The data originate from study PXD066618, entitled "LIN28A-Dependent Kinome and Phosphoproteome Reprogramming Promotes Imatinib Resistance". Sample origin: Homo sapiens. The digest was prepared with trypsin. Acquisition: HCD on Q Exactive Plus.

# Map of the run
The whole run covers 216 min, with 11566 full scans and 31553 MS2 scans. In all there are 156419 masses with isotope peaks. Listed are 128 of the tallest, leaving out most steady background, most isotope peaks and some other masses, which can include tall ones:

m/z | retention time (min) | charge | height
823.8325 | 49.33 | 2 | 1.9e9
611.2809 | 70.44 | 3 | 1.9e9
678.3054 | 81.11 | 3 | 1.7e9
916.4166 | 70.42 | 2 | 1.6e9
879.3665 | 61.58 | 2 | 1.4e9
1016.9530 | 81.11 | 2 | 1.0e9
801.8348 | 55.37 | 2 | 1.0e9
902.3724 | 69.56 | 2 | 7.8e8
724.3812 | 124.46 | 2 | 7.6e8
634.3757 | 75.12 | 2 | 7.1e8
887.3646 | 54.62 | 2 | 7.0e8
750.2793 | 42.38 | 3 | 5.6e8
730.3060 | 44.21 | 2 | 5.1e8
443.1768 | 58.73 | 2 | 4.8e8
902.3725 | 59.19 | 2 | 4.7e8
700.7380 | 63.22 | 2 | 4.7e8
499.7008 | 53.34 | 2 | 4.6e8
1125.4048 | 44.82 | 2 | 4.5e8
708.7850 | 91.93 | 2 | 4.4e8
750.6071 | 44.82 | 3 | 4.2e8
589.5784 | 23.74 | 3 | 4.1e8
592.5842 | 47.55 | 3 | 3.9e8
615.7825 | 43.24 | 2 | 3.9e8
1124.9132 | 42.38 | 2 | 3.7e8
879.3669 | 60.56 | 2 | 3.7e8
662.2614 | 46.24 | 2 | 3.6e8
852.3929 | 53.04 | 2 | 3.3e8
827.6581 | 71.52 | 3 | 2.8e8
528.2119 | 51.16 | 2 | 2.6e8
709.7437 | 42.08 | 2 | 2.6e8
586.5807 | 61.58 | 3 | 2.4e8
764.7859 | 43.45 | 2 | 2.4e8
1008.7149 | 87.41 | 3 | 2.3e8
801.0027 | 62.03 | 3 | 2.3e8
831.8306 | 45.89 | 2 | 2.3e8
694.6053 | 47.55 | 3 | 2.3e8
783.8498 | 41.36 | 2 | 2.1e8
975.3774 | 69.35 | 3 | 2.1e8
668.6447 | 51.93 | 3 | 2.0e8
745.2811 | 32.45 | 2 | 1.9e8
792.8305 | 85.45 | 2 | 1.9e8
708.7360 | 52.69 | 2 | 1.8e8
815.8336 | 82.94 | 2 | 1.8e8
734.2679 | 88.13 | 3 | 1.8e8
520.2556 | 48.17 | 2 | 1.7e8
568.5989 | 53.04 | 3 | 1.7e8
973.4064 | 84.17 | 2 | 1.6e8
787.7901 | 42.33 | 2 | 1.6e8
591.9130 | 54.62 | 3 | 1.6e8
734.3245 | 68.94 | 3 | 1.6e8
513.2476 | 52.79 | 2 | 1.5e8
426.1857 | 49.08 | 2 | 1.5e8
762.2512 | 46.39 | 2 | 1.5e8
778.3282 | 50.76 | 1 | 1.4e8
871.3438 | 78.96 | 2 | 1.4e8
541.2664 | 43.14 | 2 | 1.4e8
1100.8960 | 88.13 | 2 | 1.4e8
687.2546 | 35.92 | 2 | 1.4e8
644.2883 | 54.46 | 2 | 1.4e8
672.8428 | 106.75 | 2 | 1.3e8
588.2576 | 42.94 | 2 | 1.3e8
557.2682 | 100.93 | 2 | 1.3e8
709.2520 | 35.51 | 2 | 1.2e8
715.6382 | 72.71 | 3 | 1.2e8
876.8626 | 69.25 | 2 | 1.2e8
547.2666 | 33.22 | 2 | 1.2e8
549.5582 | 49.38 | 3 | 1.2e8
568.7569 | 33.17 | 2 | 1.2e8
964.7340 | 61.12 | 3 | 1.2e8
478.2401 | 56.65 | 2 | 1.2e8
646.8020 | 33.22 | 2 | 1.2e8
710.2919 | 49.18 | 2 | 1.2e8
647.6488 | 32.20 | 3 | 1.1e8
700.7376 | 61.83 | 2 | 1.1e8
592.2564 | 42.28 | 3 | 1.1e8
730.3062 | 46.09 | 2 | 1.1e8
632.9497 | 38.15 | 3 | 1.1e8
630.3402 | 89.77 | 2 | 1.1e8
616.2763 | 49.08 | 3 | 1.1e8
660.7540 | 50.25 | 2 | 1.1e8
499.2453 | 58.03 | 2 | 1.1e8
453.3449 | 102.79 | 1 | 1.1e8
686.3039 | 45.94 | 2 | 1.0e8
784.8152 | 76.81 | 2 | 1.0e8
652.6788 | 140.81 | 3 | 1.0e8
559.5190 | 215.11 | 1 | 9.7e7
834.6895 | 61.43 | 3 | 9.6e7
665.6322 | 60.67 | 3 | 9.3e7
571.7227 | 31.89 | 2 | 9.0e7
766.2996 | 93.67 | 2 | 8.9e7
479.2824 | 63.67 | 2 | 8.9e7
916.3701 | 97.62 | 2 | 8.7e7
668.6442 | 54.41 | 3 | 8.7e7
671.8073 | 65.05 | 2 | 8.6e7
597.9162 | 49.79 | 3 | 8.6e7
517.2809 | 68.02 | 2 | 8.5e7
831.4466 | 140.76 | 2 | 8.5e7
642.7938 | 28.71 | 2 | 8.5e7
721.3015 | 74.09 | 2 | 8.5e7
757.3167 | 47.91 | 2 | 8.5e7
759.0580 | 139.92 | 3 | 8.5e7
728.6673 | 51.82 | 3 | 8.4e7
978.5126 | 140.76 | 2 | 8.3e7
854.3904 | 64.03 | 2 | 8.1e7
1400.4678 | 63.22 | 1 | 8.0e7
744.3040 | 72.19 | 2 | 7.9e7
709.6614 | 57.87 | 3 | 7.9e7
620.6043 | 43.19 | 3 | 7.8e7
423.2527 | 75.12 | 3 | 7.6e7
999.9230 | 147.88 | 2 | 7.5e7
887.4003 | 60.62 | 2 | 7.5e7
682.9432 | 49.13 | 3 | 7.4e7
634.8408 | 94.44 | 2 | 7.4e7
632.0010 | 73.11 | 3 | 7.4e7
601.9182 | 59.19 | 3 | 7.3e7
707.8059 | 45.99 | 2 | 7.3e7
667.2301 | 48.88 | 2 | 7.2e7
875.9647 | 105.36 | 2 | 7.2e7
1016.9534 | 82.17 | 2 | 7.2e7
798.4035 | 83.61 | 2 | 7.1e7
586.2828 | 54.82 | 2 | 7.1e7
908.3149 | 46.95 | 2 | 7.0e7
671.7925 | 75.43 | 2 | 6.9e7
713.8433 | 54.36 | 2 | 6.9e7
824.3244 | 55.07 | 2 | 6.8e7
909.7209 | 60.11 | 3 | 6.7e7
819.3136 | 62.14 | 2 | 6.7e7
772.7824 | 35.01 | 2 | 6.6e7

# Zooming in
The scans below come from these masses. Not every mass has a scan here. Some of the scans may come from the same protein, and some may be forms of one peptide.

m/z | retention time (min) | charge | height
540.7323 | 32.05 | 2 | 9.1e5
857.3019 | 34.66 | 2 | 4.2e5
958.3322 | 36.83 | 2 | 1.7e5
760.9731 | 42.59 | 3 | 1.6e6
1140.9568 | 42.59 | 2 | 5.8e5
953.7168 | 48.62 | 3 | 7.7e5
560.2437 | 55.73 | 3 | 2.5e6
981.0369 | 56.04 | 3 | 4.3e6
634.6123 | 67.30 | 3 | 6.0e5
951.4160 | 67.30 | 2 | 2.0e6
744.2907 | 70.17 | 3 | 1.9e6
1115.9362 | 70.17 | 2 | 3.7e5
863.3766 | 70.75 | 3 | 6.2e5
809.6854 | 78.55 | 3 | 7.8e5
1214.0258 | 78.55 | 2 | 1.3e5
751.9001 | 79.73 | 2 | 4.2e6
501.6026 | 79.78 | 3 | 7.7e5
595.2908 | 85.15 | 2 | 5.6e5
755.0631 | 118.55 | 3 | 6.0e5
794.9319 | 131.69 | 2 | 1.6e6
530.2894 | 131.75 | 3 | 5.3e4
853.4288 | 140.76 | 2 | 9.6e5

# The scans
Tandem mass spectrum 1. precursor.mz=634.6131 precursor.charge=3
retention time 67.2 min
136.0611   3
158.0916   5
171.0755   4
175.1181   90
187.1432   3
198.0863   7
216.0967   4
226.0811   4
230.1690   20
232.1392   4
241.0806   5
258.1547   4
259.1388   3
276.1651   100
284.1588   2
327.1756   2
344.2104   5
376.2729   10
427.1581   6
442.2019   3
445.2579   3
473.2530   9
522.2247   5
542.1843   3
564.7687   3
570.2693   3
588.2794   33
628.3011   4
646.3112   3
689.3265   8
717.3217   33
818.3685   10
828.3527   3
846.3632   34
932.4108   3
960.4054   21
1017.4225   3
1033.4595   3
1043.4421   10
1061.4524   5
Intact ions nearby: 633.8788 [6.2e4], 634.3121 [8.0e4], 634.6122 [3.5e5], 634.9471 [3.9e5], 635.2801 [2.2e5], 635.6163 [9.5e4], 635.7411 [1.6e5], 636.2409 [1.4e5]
First choice: (tmt)-NEDEENTLSVDC(triox)TR - 0.90
Fragment annotation: 158.0916 -> y1-17, 175.1181 -> y1, 198.0863 -> internal NT-18, 216.0967 -> internal NT, 230.1690 -> tag ion, 258.1547 -> y2-18, 259.1388 -> y2-17, 276.1651 -> y2, 344.2104 -> b1, 427.1581 -> y3, 445.2579 -> a2, 473.2530 -> b2, 542.1843 -> y4, 570.2693 -> b3-18, 588.2794 -> b3, 689.3265 -> a4, 717.3217 -> b4, 818.3685 -> a5, 828.3527 -> b5-18, 846.3632 -> b5, 932.4108 -> a6, 960.4054 -> b6, 1033.4595 -> a7, 1043.4421 -> b7-18, 1061.4524 -> b7

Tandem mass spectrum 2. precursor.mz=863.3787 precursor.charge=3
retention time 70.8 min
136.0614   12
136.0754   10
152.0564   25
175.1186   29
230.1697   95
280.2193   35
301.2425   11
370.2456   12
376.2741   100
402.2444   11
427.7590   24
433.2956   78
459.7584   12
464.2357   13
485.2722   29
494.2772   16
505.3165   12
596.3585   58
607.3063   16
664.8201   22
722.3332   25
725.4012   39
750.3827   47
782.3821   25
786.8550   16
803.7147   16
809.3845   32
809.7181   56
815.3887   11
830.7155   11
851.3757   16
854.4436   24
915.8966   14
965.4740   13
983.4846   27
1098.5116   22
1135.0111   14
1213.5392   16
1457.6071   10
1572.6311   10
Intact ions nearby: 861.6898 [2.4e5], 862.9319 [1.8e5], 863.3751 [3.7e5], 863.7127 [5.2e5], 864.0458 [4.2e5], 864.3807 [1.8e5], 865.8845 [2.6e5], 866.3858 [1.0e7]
First choice: (tmt)-K(tmt)M(ox)S(ph)DDEDDDEEEYGK(tmt) - 0.99
Fragment annotation: 136.0754 -> Y immonium, 230.1697 -> tag ion, 376.2741 -> y1, 402.2444 -> b3-98^2+, 433.2956 -> y2, 459.7584 -> b4-98^2+, 596.3585 -> y3, 725.4012 -> y4, 830.7155 -> p-98^3+, 854.4436 -> y5, 965.4740 -> y6-18, 983.4846 -> y6, 1098.5116 -> y7, 1213.5392 -> y8, 1457.6071 -> y10, 1572.6311 -> y11

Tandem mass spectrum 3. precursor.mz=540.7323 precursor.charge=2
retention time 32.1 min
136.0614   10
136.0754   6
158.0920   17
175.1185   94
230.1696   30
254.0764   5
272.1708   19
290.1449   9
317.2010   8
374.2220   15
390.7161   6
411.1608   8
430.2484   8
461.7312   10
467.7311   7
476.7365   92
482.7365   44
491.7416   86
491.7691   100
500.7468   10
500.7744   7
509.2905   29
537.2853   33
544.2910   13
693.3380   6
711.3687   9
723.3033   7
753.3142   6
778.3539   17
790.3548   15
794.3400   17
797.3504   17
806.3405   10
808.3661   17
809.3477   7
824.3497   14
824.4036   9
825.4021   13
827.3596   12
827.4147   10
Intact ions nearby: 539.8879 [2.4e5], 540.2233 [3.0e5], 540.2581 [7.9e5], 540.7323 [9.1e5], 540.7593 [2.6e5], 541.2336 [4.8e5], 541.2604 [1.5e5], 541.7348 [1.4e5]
First choice: (tmt)-SGYSS(ph)DR - 0.80; else (tmt)-SGYS(ph)SDR - 0.20
The peaks do not settle the modification site.
Fragment annotation (best match): 136.0754 -> Y immonium, 158.0920 -> y1-17, 175.1185 -> y1, 230.1696 -> tag ion, 290.1449 -> y2, 317.2010 -> b1, 374.2220 -> b2, 491.7416 -> p-98^2+, 509.2905 -> a3, 537.2853 -> b3, 693.3380 -> b5-98, 808.3661 -> b6-98

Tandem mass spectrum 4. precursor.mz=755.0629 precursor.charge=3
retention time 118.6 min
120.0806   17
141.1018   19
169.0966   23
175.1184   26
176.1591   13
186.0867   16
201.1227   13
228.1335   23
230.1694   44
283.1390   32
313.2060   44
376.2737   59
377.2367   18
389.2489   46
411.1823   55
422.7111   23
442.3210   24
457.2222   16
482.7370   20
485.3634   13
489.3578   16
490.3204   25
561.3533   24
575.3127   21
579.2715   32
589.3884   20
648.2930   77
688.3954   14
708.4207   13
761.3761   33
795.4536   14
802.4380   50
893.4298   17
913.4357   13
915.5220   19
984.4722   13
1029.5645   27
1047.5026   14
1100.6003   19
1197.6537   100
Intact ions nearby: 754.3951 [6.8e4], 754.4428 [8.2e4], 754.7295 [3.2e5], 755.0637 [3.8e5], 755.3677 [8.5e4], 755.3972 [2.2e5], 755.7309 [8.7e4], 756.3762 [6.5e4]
First choice: (tmt)-T(ph)PASINATPANINLADLTR picked at isotope +1 - 0.99
Fragment annotation: 141.1018 -> internal PA-28, 169.0966 -> internal PA, 175.1184 -> y1, 186.0867 -> internal NA, 201.1227 -> internal SI, 228.1335 -> internal IN, 230.1694 -> tag ion, 283.1390 -> internal PAN, 389.2489 -> y3, 411.1823 -> b1, 575.3127 -> y5, 579.2715 -> b3, 648.2930 -> b4-18, 688.3954 -> y6, 761.3761 -> b5-18, 795.4536 -> b6-98, 802.4380 -> y7, 893.4298 -> b6, 915.5220 -> y8, 1029.5645 -> y9, 1047.5026 -> b8-18, 1100.6003 -> y10, 1197.6537 -> y11

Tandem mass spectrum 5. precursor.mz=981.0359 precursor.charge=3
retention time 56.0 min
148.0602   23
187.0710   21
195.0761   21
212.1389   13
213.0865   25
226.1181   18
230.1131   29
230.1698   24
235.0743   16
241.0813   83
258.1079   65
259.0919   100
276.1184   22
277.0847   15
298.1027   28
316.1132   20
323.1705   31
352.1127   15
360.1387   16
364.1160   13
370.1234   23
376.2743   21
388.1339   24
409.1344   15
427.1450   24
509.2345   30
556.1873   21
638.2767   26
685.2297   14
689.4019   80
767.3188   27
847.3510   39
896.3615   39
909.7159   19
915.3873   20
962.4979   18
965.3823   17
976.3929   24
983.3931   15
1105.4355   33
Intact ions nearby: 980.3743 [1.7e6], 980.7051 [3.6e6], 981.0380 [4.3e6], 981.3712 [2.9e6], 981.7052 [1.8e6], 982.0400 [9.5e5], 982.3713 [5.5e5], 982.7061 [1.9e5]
First choice: (tmt)-DEEEDEEHS(ph)GN(deam)DS(ph)DGSEPSEK(tmt) picked at isotope +1 - 0.60
Fragment annotation: 230.1698 -> tag ion, 376.2743 -> y1, 689.4019 -> y4, 847.3510 -> b5, 962.4979 -> y7, 976.3929 -> b6, 1105.4355 -> b7

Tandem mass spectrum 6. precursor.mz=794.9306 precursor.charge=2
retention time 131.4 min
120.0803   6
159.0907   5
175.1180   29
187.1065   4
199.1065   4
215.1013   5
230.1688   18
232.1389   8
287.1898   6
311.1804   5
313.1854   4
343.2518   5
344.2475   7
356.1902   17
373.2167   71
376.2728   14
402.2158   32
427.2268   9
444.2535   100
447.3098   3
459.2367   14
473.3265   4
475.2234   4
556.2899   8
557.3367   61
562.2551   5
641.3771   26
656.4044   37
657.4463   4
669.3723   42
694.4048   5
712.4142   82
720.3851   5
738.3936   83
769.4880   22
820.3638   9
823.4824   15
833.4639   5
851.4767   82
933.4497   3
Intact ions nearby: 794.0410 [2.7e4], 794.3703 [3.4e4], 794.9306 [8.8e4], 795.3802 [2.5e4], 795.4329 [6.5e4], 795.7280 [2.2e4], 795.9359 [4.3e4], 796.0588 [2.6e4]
First choice: (tmt)-GDGPIC(triox)LVLAPTR - 0.90
Fragment annotation: 175.1180 -> y1, 199.1065 -> internal PT, 230.1688 -> tag ion, 287.1898 -> b1, 356.1902 -> y3-17, 373.2167 -> y3, 402.2158 -> b2, 427.2268 -> y4-17, 444.2535 -> y4, 459.2367 -> b3, 556.2899 -> b4, 557.3367 -> y5, 641.3771 -> a5, 656.4044 -> y6, 669.3723 -> b5, 769.4880 -> y7, 820.3638 -> b6, 933.4497 -> b7

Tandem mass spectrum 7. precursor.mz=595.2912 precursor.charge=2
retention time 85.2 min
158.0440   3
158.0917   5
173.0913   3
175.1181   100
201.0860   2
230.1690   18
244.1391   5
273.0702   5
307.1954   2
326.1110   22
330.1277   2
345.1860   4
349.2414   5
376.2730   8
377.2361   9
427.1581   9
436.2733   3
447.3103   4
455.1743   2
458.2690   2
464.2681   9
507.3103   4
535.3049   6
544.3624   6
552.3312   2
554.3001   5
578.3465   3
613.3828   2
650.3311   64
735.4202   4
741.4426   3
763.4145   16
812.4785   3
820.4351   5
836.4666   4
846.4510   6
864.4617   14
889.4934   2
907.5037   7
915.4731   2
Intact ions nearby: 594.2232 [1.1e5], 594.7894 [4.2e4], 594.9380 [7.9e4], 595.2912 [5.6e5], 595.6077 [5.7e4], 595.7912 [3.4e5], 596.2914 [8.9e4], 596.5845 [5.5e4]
First choice: (tmt)-FSADLTC(triox)R - 0.90
Fragment annotation: 158.0917 -> y1-17, 175.1181 -> y1, 230.1690 -> tag ion, 326.1110 -> y2, 349.2414 -> a1, 377.2361 -> b1, 427.1581 -> y3, 436.2733 -> a2, 464.2681 -> b2, 507.3103 -> a3, 535.3049 -> b3, 650.3311 -> b4, 735.4202 -> a5, 763.4145 -> b5, 836.4666 -> a6, 846.4510 -> b6-18, 864.4617 -> b6

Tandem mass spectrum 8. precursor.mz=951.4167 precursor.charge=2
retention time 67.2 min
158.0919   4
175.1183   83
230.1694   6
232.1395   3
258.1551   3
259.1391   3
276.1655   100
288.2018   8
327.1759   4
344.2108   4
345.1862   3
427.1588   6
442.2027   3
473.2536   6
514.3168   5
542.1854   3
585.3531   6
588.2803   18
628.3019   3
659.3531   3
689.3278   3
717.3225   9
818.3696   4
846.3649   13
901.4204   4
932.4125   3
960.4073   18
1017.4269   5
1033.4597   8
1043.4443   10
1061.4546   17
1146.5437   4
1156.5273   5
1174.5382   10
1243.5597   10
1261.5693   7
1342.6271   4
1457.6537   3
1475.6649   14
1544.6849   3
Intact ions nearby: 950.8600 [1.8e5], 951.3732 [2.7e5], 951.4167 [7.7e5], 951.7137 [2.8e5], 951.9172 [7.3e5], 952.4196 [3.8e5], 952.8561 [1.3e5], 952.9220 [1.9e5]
The same neutral mass as scan 1, in a different charge state and at about the same time. Shared peaks include that scan's b4, b5, b6, b7, y1, y2, y3 and y4.
First choice: (tmt)-NEDEENTLSVDC(triox)TR - 0.90
Fragment annotation: 158.0919 -> y1-17, 175.1183 -> y1, 230.1694 -> tag ion, 258.1551 -> y2-18, 259.1391 -> y2-17, 276.1655 -> y2, 344.2108 -> b1, 427.1588 -> y3, 473.2536 -> b2, 542.1854 -> y4, 588.2803 -> b3, 689.3278 -> a4, 717.3225 -> b4, 818.3696 -> a5, 846.3649 -> b5, 932.4125 -> a6, 960.4073 -> b6, 1033.4597 -> a7, 1043.4443 -> b7-18, 1061.4546 -> b7, 1146.5437 -> a8, 1156.5273 -> b8-18, 1174.5382 -> b8, 1243.5597 -> b9-18, 1261.5693 -> b9, 1342.6271 -> b10-18, 1457.6537 -> b11-18, 1475.6649 -> b11

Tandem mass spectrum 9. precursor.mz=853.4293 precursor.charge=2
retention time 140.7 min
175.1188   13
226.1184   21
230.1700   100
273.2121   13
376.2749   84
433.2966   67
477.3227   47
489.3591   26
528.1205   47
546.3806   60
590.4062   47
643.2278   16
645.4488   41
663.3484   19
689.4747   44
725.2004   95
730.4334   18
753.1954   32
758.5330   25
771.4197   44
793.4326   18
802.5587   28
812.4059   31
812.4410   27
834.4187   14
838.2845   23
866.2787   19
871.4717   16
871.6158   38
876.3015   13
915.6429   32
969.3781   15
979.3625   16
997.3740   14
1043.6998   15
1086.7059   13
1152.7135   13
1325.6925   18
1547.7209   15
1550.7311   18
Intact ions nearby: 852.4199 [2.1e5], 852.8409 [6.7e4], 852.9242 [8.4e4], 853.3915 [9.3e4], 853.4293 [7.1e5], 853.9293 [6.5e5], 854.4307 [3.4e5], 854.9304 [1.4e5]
First choice: (tmt)-NLS(ph)ES(ph)PVITK(tmt) - 0.90
Fragment annotation: 230.1700 -> tag ion, 376.2749 -> y1, 477.3227 -> y2, 590.4062 -> y3, 689.4747 -> y4

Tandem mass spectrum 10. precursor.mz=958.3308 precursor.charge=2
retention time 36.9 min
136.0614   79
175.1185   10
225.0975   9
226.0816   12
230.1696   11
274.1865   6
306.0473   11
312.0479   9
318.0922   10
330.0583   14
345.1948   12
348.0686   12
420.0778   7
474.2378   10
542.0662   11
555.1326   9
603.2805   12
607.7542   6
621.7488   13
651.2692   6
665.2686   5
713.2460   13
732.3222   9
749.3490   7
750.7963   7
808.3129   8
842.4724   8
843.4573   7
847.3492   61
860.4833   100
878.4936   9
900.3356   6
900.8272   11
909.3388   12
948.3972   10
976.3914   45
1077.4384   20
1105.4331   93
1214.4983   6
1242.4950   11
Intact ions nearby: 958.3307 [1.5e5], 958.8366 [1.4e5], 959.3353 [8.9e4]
First choice: (tmt)-DEEEDEEHSGNDS(ph)D - 0.99
Fragment annotation: 225.0975 -> internal HS, 230.1696 -> tag ion, 318.0922 -> y3-98, 345.1948 -> b1, 474.2378 -> b2, 603.2805 -> b3, 621.7488 -> b8^2+, 665.2686 -> b9^2+, 713.2460 -> y7-98, 732.3222 -> b4, 750.7963 -> b11^2+, 808.3129 -> b12^2+, 847.3492 -> b5, 909.3388 -> p-98^2+, 948.3972 -> a6, 976.3914 -> b6, 1077.4384 -> a7, 1105.4331 -> b7, 1214.4983 -> a8, 1242.4950 -> b8

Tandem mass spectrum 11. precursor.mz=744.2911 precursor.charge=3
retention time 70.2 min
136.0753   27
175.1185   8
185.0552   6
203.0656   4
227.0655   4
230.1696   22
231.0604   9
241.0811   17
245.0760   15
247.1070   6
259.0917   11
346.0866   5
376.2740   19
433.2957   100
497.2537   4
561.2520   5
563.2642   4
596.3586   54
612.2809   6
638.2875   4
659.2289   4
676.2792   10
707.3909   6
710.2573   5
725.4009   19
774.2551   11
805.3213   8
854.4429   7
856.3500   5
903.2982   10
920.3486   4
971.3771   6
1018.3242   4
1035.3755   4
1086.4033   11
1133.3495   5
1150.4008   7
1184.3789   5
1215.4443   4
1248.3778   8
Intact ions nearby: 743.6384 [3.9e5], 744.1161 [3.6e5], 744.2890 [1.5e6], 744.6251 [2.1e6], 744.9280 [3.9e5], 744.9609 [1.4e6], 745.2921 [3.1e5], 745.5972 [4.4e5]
Relative to scan 2, this peptide measures about 357.26 Da lighter. Recurring here: scan 2's y1, y2, y3, y4 and y5.
First choice: (tmt)-M(ox)S(ph)DDEDDDEEEYGK(tmt) - 0.99
Fragment annotation: 136.0753 -> Y immonium, 203.0656 -> internal DD-28, 227.0655 -> internal DE-18, 230.1696 -> tag ion, 231.0604 -> internal DD, 241.0811 -> internal EE-18, 245.0760 -> internal DE, 259.0917 -> internal EE, 346.0866 -> internal DDD, 376.2740 -> y1, 433.2957 -> y2, 561.2520 -> b3-98, 596.3586 -> y3, 659.2289 -> b3, 676.2792 -> b4-98, 707.3909 -> y4-18, 710.2573 -> b4-64, 725.4009 -> y4, 774.2551 -> b4, 805.3213 -> b5-98, 854.4429 -> y5, 903.2982 -> b5, 920.3486 -> b6-98, 1018.3242 -> b6, 1035.3755 -> b7-98, 1133.3495 -> b7, 1150.4008 -> b8-98, 1184.3789 -> b8-64, 1248.3778 -> b8

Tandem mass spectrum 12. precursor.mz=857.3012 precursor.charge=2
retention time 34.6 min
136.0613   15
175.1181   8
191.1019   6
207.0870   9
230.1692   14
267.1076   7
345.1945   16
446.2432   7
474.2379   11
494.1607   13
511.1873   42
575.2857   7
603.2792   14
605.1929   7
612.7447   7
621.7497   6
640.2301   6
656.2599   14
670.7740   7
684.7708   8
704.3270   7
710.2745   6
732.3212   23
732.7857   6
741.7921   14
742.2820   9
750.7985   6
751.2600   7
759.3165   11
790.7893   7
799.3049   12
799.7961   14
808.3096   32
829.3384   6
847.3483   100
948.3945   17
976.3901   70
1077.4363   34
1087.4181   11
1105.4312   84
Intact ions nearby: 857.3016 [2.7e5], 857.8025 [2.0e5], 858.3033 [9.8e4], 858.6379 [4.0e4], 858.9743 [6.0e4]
Compared with scan 10, the neutral mass is about 202.06 Da lighter. The peaks in common include that scan's b1, b2, b3, b4, b5, b6, b7 and b8^2+.
First choice: (tmt)-DEEEDEEHS(ph)GND - 0.99
Fragment annotation: 230.1692 -> tag ion, 267.1076 -> internal EH, 345.1945 -> b1, 446.2432 -> a2, 474.2379 -> b2, 511.1873 -> y5-98, 575.2857 -> a3, 603.2792 -> b3, 612.7447 -> b8-18^2+, 621.7497 -> b8^2+, 640.2301 -> y6-98, 656.2599 -> b9-98^2+, 684.7708 -> b10-98^2+, 704.3270 -> a4, 732.3212 -> b4, 741.7921 -> b11-98^2+, 808.3096 -> p-98^2+, 829.3384 -> b5-18, 847.3483 -> b5, 948.3945 -> a6, 976.3901 -> b6, 1077.4363 -> a7, 1087.4181 -> b7-18, 1105.4312 -> b7

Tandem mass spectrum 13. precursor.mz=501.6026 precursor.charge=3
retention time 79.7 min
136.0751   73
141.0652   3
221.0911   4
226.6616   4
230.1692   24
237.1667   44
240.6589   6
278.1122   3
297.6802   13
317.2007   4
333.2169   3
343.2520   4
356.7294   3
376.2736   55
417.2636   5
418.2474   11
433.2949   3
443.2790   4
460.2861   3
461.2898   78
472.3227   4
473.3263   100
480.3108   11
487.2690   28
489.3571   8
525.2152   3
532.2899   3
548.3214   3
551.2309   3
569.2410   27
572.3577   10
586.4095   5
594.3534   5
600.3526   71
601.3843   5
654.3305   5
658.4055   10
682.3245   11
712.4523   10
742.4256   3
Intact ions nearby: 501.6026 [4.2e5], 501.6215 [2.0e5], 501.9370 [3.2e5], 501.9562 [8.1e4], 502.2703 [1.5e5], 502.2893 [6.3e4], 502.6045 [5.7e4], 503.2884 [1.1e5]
First choice: (tmt)-STC(triox)IYGGAPK(tmt) - 0.90
Fragment annotation: 136.0751 -> Y immonium, 221.0911 -> internal YG, 230.1692 -> tag ion, 237.1667 -> y2^2+, 278.1122 -> internal YGG, 317.2007 -> b1, 376.2736 -> y1, 418.2474 -> b2, 473.3263 -> y2, 551.2309 -> b3-18, 569.2410 -> b3, 601.3843 -> y4, 654.3305 -> a4, 658.4055 -> y5, 682.3245 -> b4

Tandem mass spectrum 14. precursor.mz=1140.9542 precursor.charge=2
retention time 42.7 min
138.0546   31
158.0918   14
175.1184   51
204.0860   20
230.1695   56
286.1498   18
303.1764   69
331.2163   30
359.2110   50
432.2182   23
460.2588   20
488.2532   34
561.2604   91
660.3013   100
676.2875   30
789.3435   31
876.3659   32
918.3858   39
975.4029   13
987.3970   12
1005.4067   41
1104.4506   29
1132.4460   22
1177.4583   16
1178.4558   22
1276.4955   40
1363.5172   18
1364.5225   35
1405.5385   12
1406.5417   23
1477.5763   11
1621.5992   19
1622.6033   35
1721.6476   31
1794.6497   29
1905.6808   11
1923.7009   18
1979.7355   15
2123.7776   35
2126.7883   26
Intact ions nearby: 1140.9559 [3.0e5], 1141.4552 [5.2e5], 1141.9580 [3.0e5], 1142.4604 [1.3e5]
First choice: (tmt)-EEGDEEGEGDEAEDEEQR - 0.99
Fragment annotation: 158.0918 -> y1-17, 175.1184 -> y1, 230.1695 -> tag ion, 286.1498 -> y2-17, 303.1764 -> y2, 331.2163 -> a1, 359.2110 -> b1, 432.2182 -> y3, 460.2588 -> a2, 488.2532 -> b2, 561.2604 -> y4, 660.3013 -> b4, 676.2875 -> y5, 789.3435 -> b5, 876.3659 -> y7, 918.3858 -> b6, 975.4029 -> b7, 987.3970 -> y8-18, 1005.4067 -> y8, 1104.4506 -> b8, 1132.4460 -> p-17^2+, 1177.4583 -> y10, 1178.4558 -> y10 isotope, 1276.4955 -> b10, 1363.5172 -> y12, 1405.5385 -> b11, 1621.5992 -> y14, 1622.6033 -> y14 isotope, 1905.6808 -> y17-17

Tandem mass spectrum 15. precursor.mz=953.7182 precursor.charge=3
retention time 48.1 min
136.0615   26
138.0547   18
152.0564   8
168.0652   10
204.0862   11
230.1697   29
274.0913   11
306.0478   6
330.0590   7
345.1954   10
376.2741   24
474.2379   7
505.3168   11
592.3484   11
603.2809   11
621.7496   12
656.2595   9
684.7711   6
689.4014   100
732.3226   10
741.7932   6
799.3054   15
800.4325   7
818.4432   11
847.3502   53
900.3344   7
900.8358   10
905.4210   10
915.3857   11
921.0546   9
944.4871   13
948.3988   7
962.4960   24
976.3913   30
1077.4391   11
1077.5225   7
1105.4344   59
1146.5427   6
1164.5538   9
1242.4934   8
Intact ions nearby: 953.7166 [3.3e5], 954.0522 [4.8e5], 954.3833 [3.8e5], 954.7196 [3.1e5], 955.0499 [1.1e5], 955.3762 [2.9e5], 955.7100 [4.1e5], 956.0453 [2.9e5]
Against scan 10, the neutral mass is about 943.49 Da heavier. Shared peaks include that scan's b2, b3, b4, b5, b6, b7, b8 and b8^2+.
First choice: (tmt)-DEEEDEEHS(ph)GNDSDGSEPSEK(tmt) - 0.99
Fragment annotation: 230.1697 -> tag ion, 345.1954 -> b1, 376.2741 -> y1, 474.2379 -> b2, 505.3168 -> y2, 592.3484 -> y3, 603.2809 -> b3, 621.7496 -> b8^2+, 656.2595 -> b9-98^2+, 684.7711 -> b10-98^2+, 689.4014 -> y4, 732.3226 -> b4, 741.7932 -> b11-98^2+, 799.3054 -> b12-98^2+, 800.4325 -> y5-18, 818.4432 -> y5, 847.3502 -> b5, 900.3344 -> b14-98^2+, 900.8358 -> b14-98^2+ isotope, 921.0546 -> p-98^3+, 944.4871 -> y7-18, 948.3988 -> a6, 962.4960 -> y7, 976.3913 -> b6, 1077.4391 -> a7, 1077.5225 -> y8, 1105.4344 -> b7, 1146.5427 -> y9-18, 1164.5538 -> y9, 1242.4934 -> b8

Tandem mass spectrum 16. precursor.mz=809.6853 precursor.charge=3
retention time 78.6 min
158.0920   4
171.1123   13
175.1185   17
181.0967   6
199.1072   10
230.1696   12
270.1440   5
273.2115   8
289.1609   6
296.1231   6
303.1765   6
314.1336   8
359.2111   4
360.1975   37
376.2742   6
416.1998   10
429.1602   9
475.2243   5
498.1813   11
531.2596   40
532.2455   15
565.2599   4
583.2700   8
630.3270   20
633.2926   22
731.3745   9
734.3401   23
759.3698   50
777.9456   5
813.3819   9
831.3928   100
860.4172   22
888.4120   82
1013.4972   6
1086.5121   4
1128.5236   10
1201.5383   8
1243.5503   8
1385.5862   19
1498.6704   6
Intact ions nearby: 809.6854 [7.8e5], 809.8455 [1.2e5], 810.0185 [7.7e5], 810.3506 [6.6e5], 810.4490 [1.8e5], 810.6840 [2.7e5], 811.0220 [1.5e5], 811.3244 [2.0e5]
First choice: (tmt)-EGDVEEPTDDS(ph)LPTTGDAGGR - 0.99
Fragment annotation: 158.0920 -> y1-17, 171.1123 -> internal PT-28, 175.1185 -> y1, 181.0967 -> internal PT-18, 199.1072 -> internal PT, 230.1696 -> tag ion, 289.1609 -> y3, 296.1231 -> internal PTD-18, 314.1336 -> internal PTD, 359.2111 -> b1, 360.1975 -> y4, 416.1998 -> y9^2+, 429.1602 -> internal PTDD, 475.2243 -> y5, 531.2596 -> b3, 532.2455 -> y6, 630.3270 -> b4, 633.2926 -> y7, 731.3745 -> a5, 734.3401 -> y8, 759.3698 -> b5, 813.3819 -> y9-18, 831.3928 -> y9, 860.4172 -> a6, 888.4120 -> b6, 1013.4972 -> y11-98, 1086.5121 -> b8, 1128.5236 -> y12-98, 1201.5383 -> b9, 1243.5503 -> y13-98, 1385.5862 -> b11-98, 1498.6704 -> b12-98

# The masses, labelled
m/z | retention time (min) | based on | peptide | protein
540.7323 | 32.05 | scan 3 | (tmt)-SGYSS(ph)DR (site uncertain) | DDX5
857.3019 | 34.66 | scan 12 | (tmt)-DEEEDEEHS(ph)GND | CDC45
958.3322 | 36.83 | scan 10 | (tmt)-DEEEDEEHSGNDS(ph)D | CDC45
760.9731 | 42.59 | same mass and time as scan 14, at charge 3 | (tmt)-EEGDEEGEGDEAEDEEQR | SUPT6H
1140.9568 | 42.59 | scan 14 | (tmt)-EEGDEEGEGDEAEDEEQR | SUPT6H
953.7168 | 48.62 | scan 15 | (tmt)-DEEEDEEHS(ph)GNDSDGSEPSEK(tmt) | CDC45
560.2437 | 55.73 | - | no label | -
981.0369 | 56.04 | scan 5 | (tmt)-DEEEDEEHS(ph)GN(deam)DS(ph)DGSEPSEK(tmt) picked at isotope +1 (uncertain) | CDC45, if the peptide is right
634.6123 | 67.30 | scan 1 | (tmt)-NEDEENTLSVDC(triox)TR | CDC45
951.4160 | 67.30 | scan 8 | (tmt)-NEDEENTLSVDC(triox)TR | CDC45
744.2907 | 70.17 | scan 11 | (tmt)-M(ox)S(ph)DDEDDDEEEYGK(tmt) | SUPT6H
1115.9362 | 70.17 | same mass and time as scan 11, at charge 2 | (tmt)-M(ox)S(ph)DDEDDDEEEYGK(tmt) | SUPT6H
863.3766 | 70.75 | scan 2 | (tmt)-K(tmt)M(ox)S(ph)DDEDDDEEEYGK(tmt) | SUPT6H
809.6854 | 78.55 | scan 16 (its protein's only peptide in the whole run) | (tmt)-EGDVEEPTDDS(ph)LPTTGDAGGR | GTF3C4 (rests on one peptide)
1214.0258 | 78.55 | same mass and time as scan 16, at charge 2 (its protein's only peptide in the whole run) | (tmt)-EGDVEEPTDDS(ph)LPTTGDAGGR | GTF3C4 (rests on one peptide)
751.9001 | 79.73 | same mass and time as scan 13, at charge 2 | (tmt)-STC(triox)IYGGAPK(tmt) | DDX5 (or a close relative)
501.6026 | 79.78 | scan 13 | (tmt)-STC(triox)IYGGAPK(tmt) | DDX5 (or a close relative)
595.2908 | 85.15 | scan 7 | (tmt)-FSADLTC(triox)R | SUPT6H
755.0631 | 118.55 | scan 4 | (tmt)-T(ph)PASINATPANINLADLTR picked at isotope +1 | SUPT6H
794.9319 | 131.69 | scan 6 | (tmt)-GDGPIC(triox)LVLAPTR | DDX5 (or a close relative)
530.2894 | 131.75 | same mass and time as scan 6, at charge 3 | (tmt)-GDGPIC(triox)LVLAPTR | DDX5 (or a close relative)
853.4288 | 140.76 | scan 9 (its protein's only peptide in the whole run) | (tmt)-NLS(ph)ES(ph)PVITK(tmt) | BPTF (rests on one peptide)

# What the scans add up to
- Scans 1, 8, 10, 12 and 15: 4 peptides of Cell division control protein 45 homolog (CDC45, O75419). These scans cover residues 136-156 and 256-269 of its 566 residues. Scan 5 may belong here too.
- Scans 2, 4, 7, 11 and 14: 5 peptides of Transcription elongation factor SPT6 (SUPT6H, Q7KZ85). These scans cover residues 123-137, 494-511, 1275-1282 and 1532-1550 of its 1726 residues.
- Scans 3, 6 and 13: 3 peptides of Probable ATP-dependent RNA helicase DDX5 (DDX5, P17844). These scans cover residues 2-8, 165-177 and 198-207 of its 614 residues. 2 of the peptides could also come from a close relative.